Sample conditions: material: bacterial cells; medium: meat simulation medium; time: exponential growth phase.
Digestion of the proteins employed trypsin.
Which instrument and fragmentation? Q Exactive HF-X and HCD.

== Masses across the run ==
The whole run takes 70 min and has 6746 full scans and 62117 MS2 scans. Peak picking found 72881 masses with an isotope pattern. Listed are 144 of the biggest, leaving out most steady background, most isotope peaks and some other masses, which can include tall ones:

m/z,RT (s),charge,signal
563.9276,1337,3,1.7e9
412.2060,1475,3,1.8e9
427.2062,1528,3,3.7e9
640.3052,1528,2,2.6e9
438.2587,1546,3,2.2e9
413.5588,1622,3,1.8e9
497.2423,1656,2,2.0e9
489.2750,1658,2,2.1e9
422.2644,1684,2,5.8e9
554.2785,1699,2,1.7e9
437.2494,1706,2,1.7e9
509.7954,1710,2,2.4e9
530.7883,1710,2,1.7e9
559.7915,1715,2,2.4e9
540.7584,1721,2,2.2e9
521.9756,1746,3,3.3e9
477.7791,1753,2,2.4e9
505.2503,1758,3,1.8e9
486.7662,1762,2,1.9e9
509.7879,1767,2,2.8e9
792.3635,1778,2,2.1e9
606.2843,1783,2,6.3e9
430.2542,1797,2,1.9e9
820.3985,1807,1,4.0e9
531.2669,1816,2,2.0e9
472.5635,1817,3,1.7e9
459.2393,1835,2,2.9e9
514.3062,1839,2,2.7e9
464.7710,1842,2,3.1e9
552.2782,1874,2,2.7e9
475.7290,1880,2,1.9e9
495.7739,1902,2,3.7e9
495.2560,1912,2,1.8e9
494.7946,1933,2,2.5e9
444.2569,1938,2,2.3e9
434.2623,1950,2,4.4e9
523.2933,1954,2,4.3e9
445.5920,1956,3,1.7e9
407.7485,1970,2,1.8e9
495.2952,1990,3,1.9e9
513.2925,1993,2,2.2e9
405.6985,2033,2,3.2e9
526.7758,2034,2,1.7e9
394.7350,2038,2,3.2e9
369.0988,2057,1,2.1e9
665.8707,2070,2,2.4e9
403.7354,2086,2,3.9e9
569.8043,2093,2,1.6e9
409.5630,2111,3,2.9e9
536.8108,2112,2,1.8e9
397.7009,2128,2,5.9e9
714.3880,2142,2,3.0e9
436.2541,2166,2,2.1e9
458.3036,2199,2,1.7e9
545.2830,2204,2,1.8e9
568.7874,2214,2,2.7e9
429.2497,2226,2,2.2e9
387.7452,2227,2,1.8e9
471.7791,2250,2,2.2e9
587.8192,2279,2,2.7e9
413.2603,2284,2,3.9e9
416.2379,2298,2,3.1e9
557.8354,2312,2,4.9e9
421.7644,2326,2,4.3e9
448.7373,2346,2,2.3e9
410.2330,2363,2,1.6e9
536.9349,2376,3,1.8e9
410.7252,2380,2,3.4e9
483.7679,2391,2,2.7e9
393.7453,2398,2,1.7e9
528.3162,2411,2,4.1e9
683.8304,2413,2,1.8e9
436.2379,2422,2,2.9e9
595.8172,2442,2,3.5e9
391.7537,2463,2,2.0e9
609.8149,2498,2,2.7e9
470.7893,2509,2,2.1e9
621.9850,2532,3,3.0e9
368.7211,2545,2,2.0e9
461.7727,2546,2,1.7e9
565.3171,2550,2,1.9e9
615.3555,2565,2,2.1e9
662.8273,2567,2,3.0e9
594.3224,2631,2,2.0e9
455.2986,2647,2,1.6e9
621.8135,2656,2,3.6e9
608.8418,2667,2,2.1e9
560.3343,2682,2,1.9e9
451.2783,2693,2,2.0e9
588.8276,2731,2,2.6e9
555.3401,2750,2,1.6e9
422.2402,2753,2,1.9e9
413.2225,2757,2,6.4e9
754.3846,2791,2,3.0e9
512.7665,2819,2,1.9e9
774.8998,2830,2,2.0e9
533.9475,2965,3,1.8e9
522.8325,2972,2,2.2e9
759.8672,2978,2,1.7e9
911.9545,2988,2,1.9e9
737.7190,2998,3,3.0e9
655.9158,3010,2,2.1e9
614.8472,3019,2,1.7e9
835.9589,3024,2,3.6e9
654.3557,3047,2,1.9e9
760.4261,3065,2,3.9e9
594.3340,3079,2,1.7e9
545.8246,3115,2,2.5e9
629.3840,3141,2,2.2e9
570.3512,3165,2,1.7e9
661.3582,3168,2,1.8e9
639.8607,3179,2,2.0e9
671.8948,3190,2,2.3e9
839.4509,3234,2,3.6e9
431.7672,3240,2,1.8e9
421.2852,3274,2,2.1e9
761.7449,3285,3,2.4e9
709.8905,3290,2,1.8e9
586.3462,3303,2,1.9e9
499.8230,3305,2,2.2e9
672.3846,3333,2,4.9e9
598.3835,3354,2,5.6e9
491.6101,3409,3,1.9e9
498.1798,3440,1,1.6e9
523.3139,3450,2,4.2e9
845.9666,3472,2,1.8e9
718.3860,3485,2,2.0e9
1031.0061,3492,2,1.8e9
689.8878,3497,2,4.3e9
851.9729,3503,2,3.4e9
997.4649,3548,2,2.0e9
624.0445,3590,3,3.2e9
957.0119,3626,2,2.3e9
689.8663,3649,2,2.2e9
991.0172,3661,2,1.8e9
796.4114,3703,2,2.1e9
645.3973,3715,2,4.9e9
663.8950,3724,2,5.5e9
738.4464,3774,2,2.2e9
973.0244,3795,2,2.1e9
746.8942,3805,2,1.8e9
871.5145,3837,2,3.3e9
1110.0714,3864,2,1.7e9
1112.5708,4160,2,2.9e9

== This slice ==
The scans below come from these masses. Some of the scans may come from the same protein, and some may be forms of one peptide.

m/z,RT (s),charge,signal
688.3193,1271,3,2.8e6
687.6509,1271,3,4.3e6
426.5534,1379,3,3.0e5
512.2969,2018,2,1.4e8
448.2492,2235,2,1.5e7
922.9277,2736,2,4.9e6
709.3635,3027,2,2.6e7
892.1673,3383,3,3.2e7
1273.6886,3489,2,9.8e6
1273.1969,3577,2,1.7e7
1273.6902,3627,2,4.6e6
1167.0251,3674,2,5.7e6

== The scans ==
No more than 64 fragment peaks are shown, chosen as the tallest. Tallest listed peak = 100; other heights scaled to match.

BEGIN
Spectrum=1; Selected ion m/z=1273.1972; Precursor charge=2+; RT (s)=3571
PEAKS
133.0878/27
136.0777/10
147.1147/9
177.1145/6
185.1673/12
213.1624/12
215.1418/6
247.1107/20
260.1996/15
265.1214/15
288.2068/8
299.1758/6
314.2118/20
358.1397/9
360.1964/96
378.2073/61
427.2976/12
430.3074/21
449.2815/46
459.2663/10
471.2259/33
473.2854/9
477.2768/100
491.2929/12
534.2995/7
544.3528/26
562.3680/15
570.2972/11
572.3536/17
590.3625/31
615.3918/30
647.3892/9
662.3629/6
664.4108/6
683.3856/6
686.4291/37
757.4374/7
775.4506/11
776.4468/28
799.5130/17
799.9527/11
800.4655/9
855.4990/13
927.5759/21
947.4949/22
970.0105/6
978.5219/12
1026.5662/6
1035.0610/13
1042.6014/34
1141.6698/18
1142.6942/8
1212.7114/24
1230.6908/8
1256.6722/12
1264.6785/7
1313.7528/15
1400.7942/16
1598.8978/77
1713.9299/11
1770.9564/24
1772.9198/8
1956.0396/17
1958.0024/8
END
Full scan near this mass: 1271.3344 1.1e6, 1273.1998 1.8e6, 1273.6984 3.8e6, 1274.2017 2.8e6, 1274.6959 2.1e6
Sequence: YTLVIGQGDPTSTAVDQLAANGIIK (very high, 99%)
From: YceG-like family protein (CKN69_12285, A0A7Z8G4D5)
Explained peaks: [(136.0777, "imm. Y"), (147.1147, "y1"), (185.1673, "int LV-CO"), (213.1624, "int LV"), (215.1418, "int TL"), (247.1107, "b2-H2O"), (260.1996, "y2"), (265.1214, "b2"), (299.1758, "int IGQ"), (314.2118, "int TLV"), (358.1397, "int GQGD"), (360.1964, "b3-H2O"), (378.2073, "b3"), (427.2976, "int TLVI"), (430.3074, "y4"), (449.2815, "a4"), (459.2663, "b4-H2O"), (477.2768, "b4"), (544.3528, "y5"), (562.3680, "a5"), (572.3536, "b5-H2O"), (590.3625, "b5"), (615.3918, "y6"), (647.3892, "b6"), (686.4291, "y7"), (757.4374, "b7-H2O"), (775.4506, "b7"), (799.5130, "y8"), (799.9527, "y16^2"), (927.5759, "y9"), (947.4949, "b9"), (970.0105, "y20-NH3^2"), (978.5219, "y20^2"), (1035.0610, "y21^2"), (1042.6014, "y10"), (1141.6698, "y11"), (1212.7114, "y12"), (1264.6785, "precursor-NH3^2"), (1313.7528, "y13"), (1400.7942, "y14"), (1598.8978, "y16"), (1713.9299, "y17"), (1770.9564, "y18"), (1956.0396, "y20")]

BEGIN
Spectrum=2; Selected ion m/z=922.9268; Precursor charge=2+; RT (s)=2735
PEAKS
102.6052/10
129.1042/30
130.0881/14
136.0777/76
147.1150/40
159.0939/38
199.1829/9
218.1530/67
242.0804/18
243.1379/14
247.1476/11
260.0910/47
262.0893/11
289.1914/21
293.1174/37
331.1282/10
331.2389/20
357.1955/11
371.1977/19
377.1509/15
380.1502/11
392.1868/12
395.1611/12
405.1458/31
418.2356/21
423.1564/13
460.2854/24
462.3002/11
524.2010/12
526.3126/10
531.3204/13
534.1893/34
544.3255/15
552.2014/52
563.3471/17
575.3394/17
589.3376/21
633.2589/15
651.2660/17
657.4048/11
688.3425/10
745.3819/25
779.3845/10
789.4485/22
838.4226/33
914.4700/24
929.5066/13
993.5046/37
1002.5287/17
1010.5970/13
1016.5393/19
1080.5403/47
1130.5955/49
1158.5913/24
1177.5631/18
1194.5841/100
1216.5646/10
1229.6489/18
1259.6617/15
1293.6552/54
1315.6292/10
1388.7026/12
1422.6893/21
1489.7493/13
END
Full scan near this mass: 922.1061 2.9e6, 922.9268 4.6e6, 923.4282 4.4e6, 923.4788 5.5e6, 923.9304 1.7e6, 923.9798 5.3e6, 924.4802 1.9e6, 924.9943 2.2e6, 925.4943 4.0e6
Sequence: DGSYEVNSGM(+15.99)SLEEIAK (very high, 99%)
From: YceG-like family protein (CKN69_12285, A0A7Z8G4D5)
Explained peaks: [(129.1042, "y1-H2O"), (130.0881, "y1-NH3"), (136.0777, "imm. Y"), (147.1150, "y1"), (218.1530, "y2"), (242.0804, "b3-H2O"), (243.1379, "int LE"), (260.0910, "b3"), (293.1174, "int YE"), (331.2389, "y3"), (380.1502, "int SYE"), (392.1868, "int YEV"), (395.1611, "a4"), (405.1458, "b4-H2O"), (423.1564, "b4"), (460.2854, "y4"), (534.1893, "b5-H2O"), (552.2014, "b5"), (633.2589, "b6-H2O"), (651.2660, "b6"), (789.4485, "y7"), (929.5066, "y9-CH4SO"), (993.5046, "y9"), (1016.5393, "y10-CH4SO"), (1080.5403, "y10"), (1177.5631, "y11-NH3"), (1194.5841, "y11"), (1229.6489, "y12-CH4SO"), (1293.6552, "y12"), (1422.6893, "y13")]
Probably co-isolated: GLWTEEKENEVIEAAK (2+), giving y3 289.1914, b3 357.1955, y4 418.2356, y5 531.3204, y9 1002.5287, b10 1216.5646, y11 1259.6617, b11 1315.6292, y12 1388.7026, y13 1489.7493

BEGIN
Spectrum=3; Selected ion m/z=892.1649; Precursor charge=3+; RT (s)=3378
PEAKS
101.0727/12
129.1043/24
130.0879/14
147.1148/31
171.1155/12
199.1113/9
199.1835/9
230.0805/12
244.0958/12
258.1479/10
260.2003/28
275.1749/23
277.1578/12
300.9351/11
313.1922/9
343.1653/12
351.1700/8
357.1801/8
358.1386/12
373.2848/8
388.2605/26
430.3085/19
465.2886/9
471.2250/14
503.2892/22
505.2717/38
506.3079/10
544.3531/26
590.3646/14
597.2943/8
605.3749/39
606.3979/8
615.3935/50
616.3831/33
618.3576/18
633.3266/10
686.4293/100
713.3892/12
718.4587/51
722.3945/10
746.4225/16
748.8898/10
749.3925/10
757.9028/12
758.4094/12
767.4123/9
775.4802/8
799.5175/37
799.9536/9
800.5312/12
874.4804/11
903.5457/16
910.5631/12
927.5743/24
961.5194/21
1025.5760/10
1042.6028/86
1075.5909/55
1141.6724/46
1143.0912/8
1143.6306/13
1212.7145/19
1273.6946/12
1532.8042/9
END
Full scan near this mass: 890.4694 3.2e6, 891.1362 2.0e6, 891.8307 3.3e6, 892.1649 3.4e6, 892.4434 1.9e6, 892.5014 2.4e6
Sequence: KYTLVIGQGDPTSTAVDQLAANGIIK as its M+1 isotope (very high, 99%)
From: YceG-like family protein (CKN69_12285, A0A7Z8G4D5)
Explained peaks: [(101.0727, "imm. Q"), (129.1043, "y1-H2O"), (130.0879, "y1-NH3"), (147.1148, "y1"), (171.1155, "int IG"), (199.1113, "int PT"), (244.0958, "int DQ"), (260.2003, "y2"), (313.1922, "int QLA"), (343.1653, "int VDQ"), (357.1801, "int DQL"), (358.1386, "int GQGD"), (373.2848, "y3"), (430.3085, "y4"), (506.3079, "b4"), (544.3531, "y5"), (605.3749, "b5"), (615.3935, "y6"), (686.4293, "y7"), (718.4587, "b6"), (757.9028, "b15-H2O^2"), (758.4094, "b15-H2O^2 M+1"), (775.4802, "b7"), (799.5175, "y8"), (799.9536, "y16^2"), (903.5457, "b8"), (927.5743, "y9"), (1025.5760, "y10-NH3"), (1042.6028, "y10"), (1075.5909, "b10"), (1141.6724, "y11"), (1212.7145, "y12"), (1273.6946, "b12"), (1532.8042, "b15")]

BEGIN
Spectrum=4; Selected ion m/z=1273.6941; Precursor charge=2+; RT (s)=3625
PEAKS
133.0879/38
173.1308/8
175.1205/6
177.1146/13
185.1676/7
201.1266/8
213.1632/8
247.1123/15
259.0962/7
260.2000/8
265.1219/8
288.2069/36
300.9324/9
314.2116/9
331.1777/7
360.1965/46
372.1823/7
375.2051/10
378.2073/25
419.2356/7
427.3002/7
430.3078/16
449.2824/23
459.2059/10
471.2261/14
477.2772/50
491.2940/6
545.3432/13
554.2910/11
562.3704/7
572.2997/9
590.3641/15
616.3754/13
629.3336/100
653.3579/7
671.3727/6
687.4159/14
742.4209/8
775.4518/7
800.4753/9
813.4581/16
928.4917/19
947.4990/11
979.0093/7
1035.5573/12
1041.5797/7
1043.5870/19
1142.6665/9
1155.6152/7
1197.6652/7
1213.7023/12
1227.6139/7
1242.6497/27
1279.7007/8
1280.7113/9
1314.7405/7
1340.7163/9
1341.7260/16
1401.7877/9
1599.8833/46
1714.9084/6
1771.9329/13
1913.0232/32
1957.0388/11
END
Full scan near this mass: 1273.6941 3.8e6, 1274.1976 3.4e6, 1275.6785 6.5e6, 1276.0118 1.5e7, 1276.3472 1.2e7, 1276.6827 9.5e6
Compared with scan 1, this peptide measures about 0.99 Da heavier. Shared peaks include scan 1's b2, b3, b4, b5, b7, b9, y2 and y4. Shifted by that mass: that scan's y6 to 616.3754, y7 to 687.4159, y10 to 1043.5870, y11 to 1142.6665, y12 to 1213.7023.
Sequence: YTLVIGQGDPTSTAVDQLAAN(+0.98)GIIK (very high, 99%)
From: YceG-like family protein (CKN69_12285, A0A7Z8G4D5)
Explained peaks: [(247.1123, "b2-H2O"), (260.2000, "y2"), (265.1219, "b2"), (314.2116, "int TLV"), (360.1965, "b3-H2O"), (378.2073, "b3"), (427.3002, "int TLVI"), (430.3078, "y4"), (449.2824, "a4"), (477.2772, "b4"), (562.3704, "a5"), (590.3641, "b5"), (616.3754, "y6"), (687.4159, "y7"), (775.4518, "b7"), (947.4990, "b9"), (979.0093, "y20^2"), (1035.5573, "y21^2"), (1043.5870, "y10"), (1142.6665, "y11"), (1213.7023, "y12"), (1314.7405, "y13"), (1401.7877, "y14"), (1599.8833, "y16"), (1714.9084, "y17"), (1771.9329, "y18")]

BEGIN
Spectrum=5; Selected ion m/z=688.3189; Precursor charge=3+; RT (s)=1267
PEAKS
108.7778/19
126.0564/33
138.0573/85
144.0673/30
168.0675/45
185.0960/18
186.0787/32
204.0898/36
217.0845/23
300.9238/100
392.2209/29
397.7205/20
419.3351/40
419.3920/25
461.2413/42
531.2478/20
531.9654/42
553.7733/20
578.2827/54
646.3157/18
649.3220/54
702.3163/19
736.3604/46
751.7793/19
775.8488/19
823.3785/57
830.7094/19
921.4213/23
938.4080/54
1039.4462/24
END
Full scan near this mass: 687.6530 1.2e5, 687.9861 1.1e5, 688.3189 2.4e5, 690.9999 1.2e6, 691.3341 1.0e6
Sequence: VTDKTDSSSTTDSSAADSSAK as its M+2 isotope (high, 90%)
From: a variant or close relative of YceG-like family protein (CKN69_12285, A0A7Z8G4D5)
Explained peaks: [(392.2209, "y4"), (578.2827, "y6"), (649.3220, "y7"), (736.3604, "y8"), (823.3785, "y9"), (921.4213, "b9"), (938.4080, "y10"), (1039.4462, "y11")]

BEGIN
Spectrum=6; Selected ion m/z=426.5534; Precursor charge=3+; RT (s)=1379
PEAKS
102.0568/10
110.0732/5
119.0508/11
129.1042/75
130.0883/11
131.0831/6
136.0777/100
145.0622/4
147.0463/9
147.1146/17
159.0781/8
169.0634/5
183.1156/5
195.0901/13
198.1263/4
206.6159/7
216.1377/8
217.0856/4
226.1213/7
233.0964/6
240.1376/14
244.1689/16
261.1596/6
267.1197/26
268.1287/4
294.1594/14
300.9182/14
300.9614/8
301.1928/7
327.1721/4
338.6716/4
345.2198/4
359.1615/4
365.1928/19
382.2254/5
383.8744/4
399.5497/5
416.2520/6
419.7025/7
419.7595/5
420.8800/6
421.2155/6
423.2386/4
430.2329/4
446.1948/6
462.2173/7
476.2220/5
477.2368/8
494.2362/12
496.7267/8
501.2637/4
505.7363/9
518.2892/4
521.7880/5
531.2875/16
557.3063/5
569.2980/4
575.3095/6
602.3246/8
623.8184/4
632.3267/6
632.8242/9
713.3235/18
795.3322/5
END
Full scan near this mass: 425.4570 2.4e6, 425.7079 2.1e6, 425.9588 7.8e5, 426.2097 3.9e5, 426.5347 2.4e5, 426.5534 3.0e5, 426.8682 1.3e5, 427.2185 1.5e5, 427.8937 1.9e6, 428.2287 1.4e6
Sequence: unknown

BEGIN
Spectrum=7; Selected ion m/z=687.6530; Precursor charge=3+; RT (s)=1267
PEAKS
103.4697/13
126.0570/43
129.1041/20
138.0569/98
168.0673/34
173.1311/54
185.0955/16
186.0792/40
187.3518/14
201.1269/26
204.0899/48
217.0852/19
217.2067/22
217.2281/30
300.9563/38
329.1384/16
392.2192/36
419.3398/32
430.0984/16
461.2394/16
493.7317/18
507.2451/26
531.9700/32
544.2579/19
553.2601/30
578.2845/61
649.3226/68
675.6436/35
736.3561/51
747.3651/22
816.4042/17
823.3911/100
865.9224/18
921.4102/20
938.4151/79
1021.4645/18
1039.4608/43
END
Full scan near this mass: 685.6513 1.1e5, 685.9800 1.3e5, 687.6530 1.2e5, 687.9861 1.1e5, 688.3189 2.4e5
Sequence: VTDKTDSSSTTDSSAADSSAK (very high, 99%)
From: a variant or close relative of YceG-like family protein (CKN69_12285, A0A7Z8G4D5)
Explained peaks: [(129.1041, "y1-H2O"), (173.1311, "a2"), (201.1269, "b2"), (217.0852, "int TD"), (392.2192, "y4"), (507.2451, "y5"), (553.2601, "b11-H2O^2"), (578.2845, "y6"), (649.3226, "y7"), (736.3561, "y8"), (747.3651, "b7"), (823.3911, "y9"), (921.4102, "b9"), (938.4151, "y10"), (1021.4645, "y11-H2O"), (1039.4608, "y11")]

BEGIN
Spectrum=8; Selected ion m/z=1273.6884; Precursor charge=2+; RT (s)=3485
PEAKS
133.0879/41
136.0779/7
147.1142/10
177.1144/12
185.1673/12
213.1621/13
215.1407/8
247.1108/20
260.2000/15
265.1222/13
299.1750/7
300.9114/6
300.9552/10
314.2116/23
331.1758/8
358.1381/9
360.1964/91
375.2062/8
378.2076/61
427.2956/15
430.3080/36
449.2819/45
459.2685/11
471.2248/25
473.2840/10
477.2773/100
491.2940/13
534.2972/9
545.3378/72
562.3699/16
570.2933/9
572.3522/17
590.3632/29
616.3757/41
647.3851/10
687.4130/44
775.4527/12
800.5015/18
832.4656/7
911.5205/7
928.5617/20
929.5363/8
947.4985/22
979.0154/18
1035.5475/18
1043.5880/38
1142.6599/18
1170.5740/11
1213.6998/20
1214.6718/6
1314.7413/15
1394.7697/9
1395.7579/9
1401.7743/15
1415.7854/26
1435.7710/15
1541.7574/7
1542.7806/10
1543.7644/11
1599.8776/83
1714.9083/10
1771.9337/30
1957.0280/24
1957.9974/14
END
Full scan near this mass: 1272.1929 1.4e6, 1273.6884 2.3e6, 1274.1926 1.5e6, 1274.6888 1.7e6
Same precursor as scan 4, but 2 min earlier. Shared peaks include that scan's y12, y13, y14, y16, y17, y18, y20^2 and y21^2.
Sequence: YTLVIGQGDPTSTAVDQLAAN(+0.98)GIIK (very high, 99%)
From: YceG-like family protein (CKN69_12285, A0A7Z8G4D5)
Explained peaks: [(136.0779, "imm. Y"), (147.1142, "y1"), (185.1673, "int LV-CO"), (213.1621, "int LV"), (215.1407, "int TL"), (247.1108, "b2-H2O"), (260.2000, "y2"), (265.1222, "b2"), (299.1750, "int IGQ"), (314.2116, "int TLV"), (358.1381, "int GQGD"), (360.1964, "b3-H2O"), (378.2076, "b3"), (427.2956, "int TLVI"), (430.3080, "y4"), (449.2819, "a4"), (459.2685, "b4-H2O"), (477.2773, "b4"), (545.3378, "y5"), (562.3699, "a5"), (572.3522, "b5-H2O"), (590.3632, "b5"), (616.3757, "y6"), (647.3851, "b6"), (687.4130, "y7"), (775.4527, "b7"), (800.5015, "y8"), (832.4656, "b8"), (911.5205, "y9-NH3"), (928.5617, "y9"), (947.4985, "b9"), (979.0154, "y20^2"), (1035.5475, "y21^2"), (1043.5880, "y10"), (1142.6599, "y11"), (1213.6998, "y12"), (1314.7413, "y13"), (1401.7743, "y14"), (1599.8776, "y16"), (1714.9083, "y17"), (1771.9337, "y18"), (1957.0280, "y20")]

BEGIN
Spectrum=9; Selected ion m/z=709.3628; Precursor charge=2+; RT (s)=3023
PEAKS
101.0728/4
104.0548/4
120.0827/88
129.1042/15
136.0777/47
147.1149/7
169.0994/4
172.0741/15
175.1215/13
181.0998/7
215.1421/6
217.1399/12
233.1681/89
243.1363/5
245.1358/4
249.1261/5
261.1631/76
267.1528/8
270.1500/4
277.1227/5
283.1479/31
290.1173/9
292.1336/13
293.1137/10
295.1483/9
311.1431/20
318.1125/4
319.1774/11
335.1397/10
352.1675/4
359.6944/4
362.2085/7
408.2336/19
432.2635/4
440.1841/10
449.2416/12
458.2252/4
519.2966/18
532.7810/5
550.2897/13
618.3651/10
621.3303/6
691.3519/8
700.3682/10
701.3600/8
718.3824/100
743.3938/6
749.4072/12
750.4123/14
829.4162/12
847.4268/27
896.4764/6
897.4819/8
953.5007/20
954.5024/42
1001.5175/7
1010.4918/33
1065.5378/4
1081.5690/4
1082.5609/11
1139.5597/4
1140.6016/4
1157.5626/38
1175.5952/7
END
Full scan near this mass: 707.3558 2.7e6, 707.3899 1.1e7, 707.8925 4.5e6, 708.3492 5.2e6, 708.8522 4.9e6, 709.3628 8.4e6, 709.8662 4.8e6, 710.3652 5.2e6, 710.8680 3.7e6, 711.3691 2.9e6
Sequence: LFFYEPATSTNK (very high, 99%)
From: YceG-like family protein (CKN69_12285, A0A7Z8G4D5)
Explained peaks: [(120.0827, "imm. F"), (129.1042, "y1-H2O"), (136.0777, "imm. Y"), (147.1149, "y1"), (169.0994, "int PA"), (233.1681, "a2"), (261.1631, "b2"), (267.1528, "int FF-CO"), (270.1500, "int PAT"), (283.1479, "int FY-CO"), (295.1483, "int FF"), (311.1431, "int FY"), (359.6944, "y7^2"), (362.2085, "y3"), (408.2336, "b3"), (440.1841, "int FYE"), (449.2416, "y4"), (550.2897, "y5"), (621.3303, "y6"), (700.3682, "y7-H2O"), (701.3600, "y7-NH3"), (718.3824, "y7"), (829.4162, "y8-H2O"), (847.4268, "y8"), (1010.4918, "y9"), (1139.5597, "b10-H2O"), (1157.5626, "b10")]
Probably co-isolated: GNYQGFMVSIGSR (2+), giving b2 172.0741, y1 175.1215, y3 319.1774, b3 335.1397, y4 432.2635, y5 519.2966, y6 618.3651, y7 749.4072, y8 896.4764, y9 953.5007

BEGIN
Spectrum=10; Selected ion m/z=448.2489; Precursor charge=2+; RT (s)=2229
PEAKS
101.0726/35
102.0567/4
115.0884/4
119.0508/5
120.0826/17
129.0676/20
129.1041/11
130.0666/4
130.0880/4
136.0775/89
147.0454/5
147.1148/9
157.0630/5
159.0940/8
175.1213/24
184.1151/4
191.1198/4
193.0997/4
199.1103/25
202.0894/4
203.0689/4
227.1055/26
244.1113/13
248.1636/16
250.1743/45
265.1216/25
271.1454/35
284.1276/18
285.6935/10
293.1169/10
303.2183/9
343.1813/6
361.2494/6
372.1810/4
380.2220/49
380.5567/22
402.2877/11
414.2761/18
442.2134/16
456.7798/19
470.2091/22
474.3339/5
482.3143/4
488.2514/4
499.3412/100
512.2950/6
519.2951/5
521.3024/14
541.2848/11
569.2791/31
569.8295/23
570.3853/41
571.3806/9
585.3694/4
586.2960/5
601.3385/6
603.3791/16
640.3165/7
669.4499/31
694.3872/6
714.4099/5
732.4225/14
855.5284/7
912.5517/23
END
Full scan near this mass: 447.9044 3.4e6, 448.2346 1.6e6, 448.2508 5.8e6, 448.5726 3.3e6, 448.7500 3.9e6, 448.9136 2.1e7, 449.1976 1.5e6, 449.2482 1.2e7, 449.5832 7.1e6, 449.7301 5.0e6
Sequence: YEELLTK (very high, 99%)
From: YceG-like family protein (CKN69_12285, A0A7Z8G4D5)
Explained peaks: [(102.0567, "imm. E"), (129.1041, "y1-H2O"), (130.0880, "y1-NH3"), (136.0775, "imm. Y"), (147.1148, "y1"), (248.1636, "y2"), (265.1216, "a2"), (293.1169, "b2"), (361.2494, "y3"), (474.3339, "y4"), (585.3694, "y5-H2O"), (603.3791, "y5"), (714.4099, "y6-H2O"), (732.4225, "y6")]

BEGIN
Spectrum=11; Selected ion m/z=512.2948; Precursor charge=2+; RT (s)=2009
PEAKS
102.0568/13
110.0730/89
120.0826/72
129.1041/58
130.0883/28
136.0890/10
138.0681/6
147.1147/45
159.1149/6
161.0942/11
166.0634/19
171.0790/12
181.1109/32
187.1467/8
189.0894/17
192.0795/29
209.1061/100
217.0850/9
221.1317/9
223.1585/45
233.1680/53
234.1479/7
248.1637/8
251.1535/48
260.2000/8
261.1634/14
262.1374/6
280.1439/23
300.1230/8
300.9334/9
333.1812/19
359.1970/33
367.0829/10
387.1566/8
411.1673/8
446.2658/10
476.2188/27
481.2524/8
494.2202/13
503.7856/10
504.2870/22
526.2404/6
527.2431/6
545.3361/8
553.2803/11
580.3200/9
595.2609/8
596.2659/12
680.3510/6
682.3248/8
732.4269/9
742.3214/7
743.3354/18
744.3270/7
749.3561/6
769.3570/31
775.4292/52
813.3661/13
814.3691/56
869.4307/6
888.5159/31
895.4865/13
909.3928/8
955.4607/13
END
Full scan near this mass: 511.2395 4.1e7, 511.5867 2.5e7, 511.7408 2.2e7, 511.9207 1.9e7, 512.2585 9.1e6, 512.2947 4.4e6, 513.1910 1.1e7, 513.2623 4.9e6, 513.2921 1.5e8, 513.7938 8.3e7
Against scan 10, this peptide measures about 128.09 Da heavier. Shared peaks include that scan's y1, y2 and y6.
Sequence: KYEELLTK (high, 90%)
From: YceG-like family protein (CKN69_12285, A0A7Z8G4D5)
Explained peaks: [(130.0883, "y1-NH3"), (147.1147, "y1"), (248.1637, "y2"), (503.7856, "precursor-NH3^2"), (732.4269, "y6"), (895.4865, "y7")]

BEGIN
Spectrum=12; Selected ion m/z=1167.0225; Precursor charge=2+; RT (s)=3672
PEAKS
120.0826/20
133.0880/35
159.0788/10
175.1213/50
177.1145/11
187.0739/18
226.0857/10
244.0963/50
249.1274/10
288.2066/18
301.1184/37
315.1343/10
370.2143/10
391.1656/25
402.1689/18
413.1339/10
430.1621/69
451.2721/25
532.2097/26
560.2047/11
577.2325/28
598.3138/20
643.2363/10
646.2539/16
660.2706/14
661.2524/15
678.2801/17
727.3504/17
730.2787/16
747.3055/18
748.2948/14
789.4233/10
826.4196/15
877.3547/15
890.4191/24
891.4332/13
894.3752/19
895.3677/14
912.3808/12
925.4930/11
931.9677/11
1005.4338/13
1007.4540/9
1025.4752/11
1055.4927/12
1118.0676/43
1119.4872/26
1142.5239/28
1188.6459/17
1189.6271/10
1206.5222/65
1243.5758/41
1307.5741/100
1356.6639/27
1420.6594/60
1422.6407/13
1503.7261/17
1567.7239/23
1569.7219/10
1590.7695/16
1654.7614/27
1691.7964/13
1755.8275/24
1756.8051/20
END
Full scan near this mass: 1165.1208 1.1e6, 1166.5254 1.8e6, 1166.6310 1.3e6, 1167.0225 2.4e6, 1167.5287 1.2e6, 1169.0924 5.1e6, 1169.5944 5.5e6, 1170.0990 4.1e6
Sequence: DANEFTSFLTSNDYEM(+15.99)YIR as its M+1 isotope (very high, 99%)
From: YceG-like family protein (CKN69_12285, A0A7Z8G4D5)
Explained peaks: [(120.0826, "imm. F"), (159.0788, "a2"), (175.1213, "y1"), (187.0739, "b2"), (226.0857, "int NE-H2O"), (244.0963, "int NE"), (249.1274, "int FT"), (288.2066, "y2"), (301.1184, "b3"), (315.1343, "int ANE"), (391.1656, "int NEF"), (402.1689, "a4"), (413.1339, "b4-NH3"), (430.1621, "b4"), (451.2721, "y3"), (560.2047, "b5-NH3"), (577.2325, "b5"), (598.3138, "y4"), (660.2706, "b6-H2O"), (661.2524, "b6-NH3"), (678.2801, "b6"), (727.3504, "y5"), (747.3055, "b7-H2O"), (748.2948, "b7-NH3"), (826.4196, "y6-CH4SO"), (890.4191, "y6"), (894.3752, "b8-H2O"), (912.3808, "b8"), (1007.4540, "b9-H2O"), (1025.4752, "b9"), (1055.4927, "y8-CH4SO"), (1119.4872, "y8"), (1142.5239, "y9-CH4SO"), (1206.5222, "y9"), (1243.5758, "y10-CH4SO"), (1307.5741, "y10"), (1356.6639, "y11-CH4SO"), (1420.6594, "y11"), (1503.7261, "y12-CH4SO"), (1567.7239, "y12"), (1590.7695, "y13-CH4SO"), (1654.7614, "y13")]

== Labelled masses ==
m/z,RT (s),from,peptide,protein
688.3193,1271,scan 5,VTDKTDSSSTTDSSAADSSAK as its M+2 isotope,a variant or close relative of YceG-like family protein (A0A7Z8G4D5)
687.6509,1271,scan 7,VTDKTDSSSTTDSSAADSSAK,a variant or close relative of YceG-like family protein (A0A7Z8G4D5)
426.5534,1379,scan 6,unlabelled,-
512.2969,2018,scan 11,KYEELLTK,YceG-like family protein (A0A7Z8G4D5)
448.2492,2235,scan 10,YEELLTK,YceG-like family protein (A0A7Z8G4D5)
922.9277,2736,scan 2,DGSYEVNSGM(+15.99)SLEEIAK,YceG-like family protein (A0A7Z8G4D5)
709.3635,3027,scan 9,LFFYEPATSTNK,YceG-like family protein (A0A7Z8G4D5)
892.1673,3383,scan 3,KYTLVIGQGDPTSTAVDQLAANGIIK as its M+1 isotope,YceG-like family protein (A0A7Z8G4D5)
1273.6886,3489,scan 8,YTLVIGQGDPTSTAVDQLAAN(+0.98)GIIK,YceG-like family protein (A0A7Z8G4D5)
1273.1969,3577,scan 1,YTLVIGQGDPTSTAVDQLAANGIIK,YceG-like family protein (A0A7Z8G4D5)
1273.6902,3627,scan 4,YTLVIGQGDPTSTAVDQLAAN(+0.98)GIIK,YceG-like family protein (A0A7Z8G4D5)
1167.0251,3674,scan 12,DANEFTSFLTSNDYEM(+15.99)YIR as its M+1 isotope,YceG-like family protein (A0A7Z8G4D5)

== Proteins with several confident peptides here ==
- Scans 1, 2, 3, 4, 5, 7, 8, 9, 10, 11 and 12: 8 peptides of YceG-like family protein (CKN69_12285, A0A7Z8G4D5) or of its close relatives.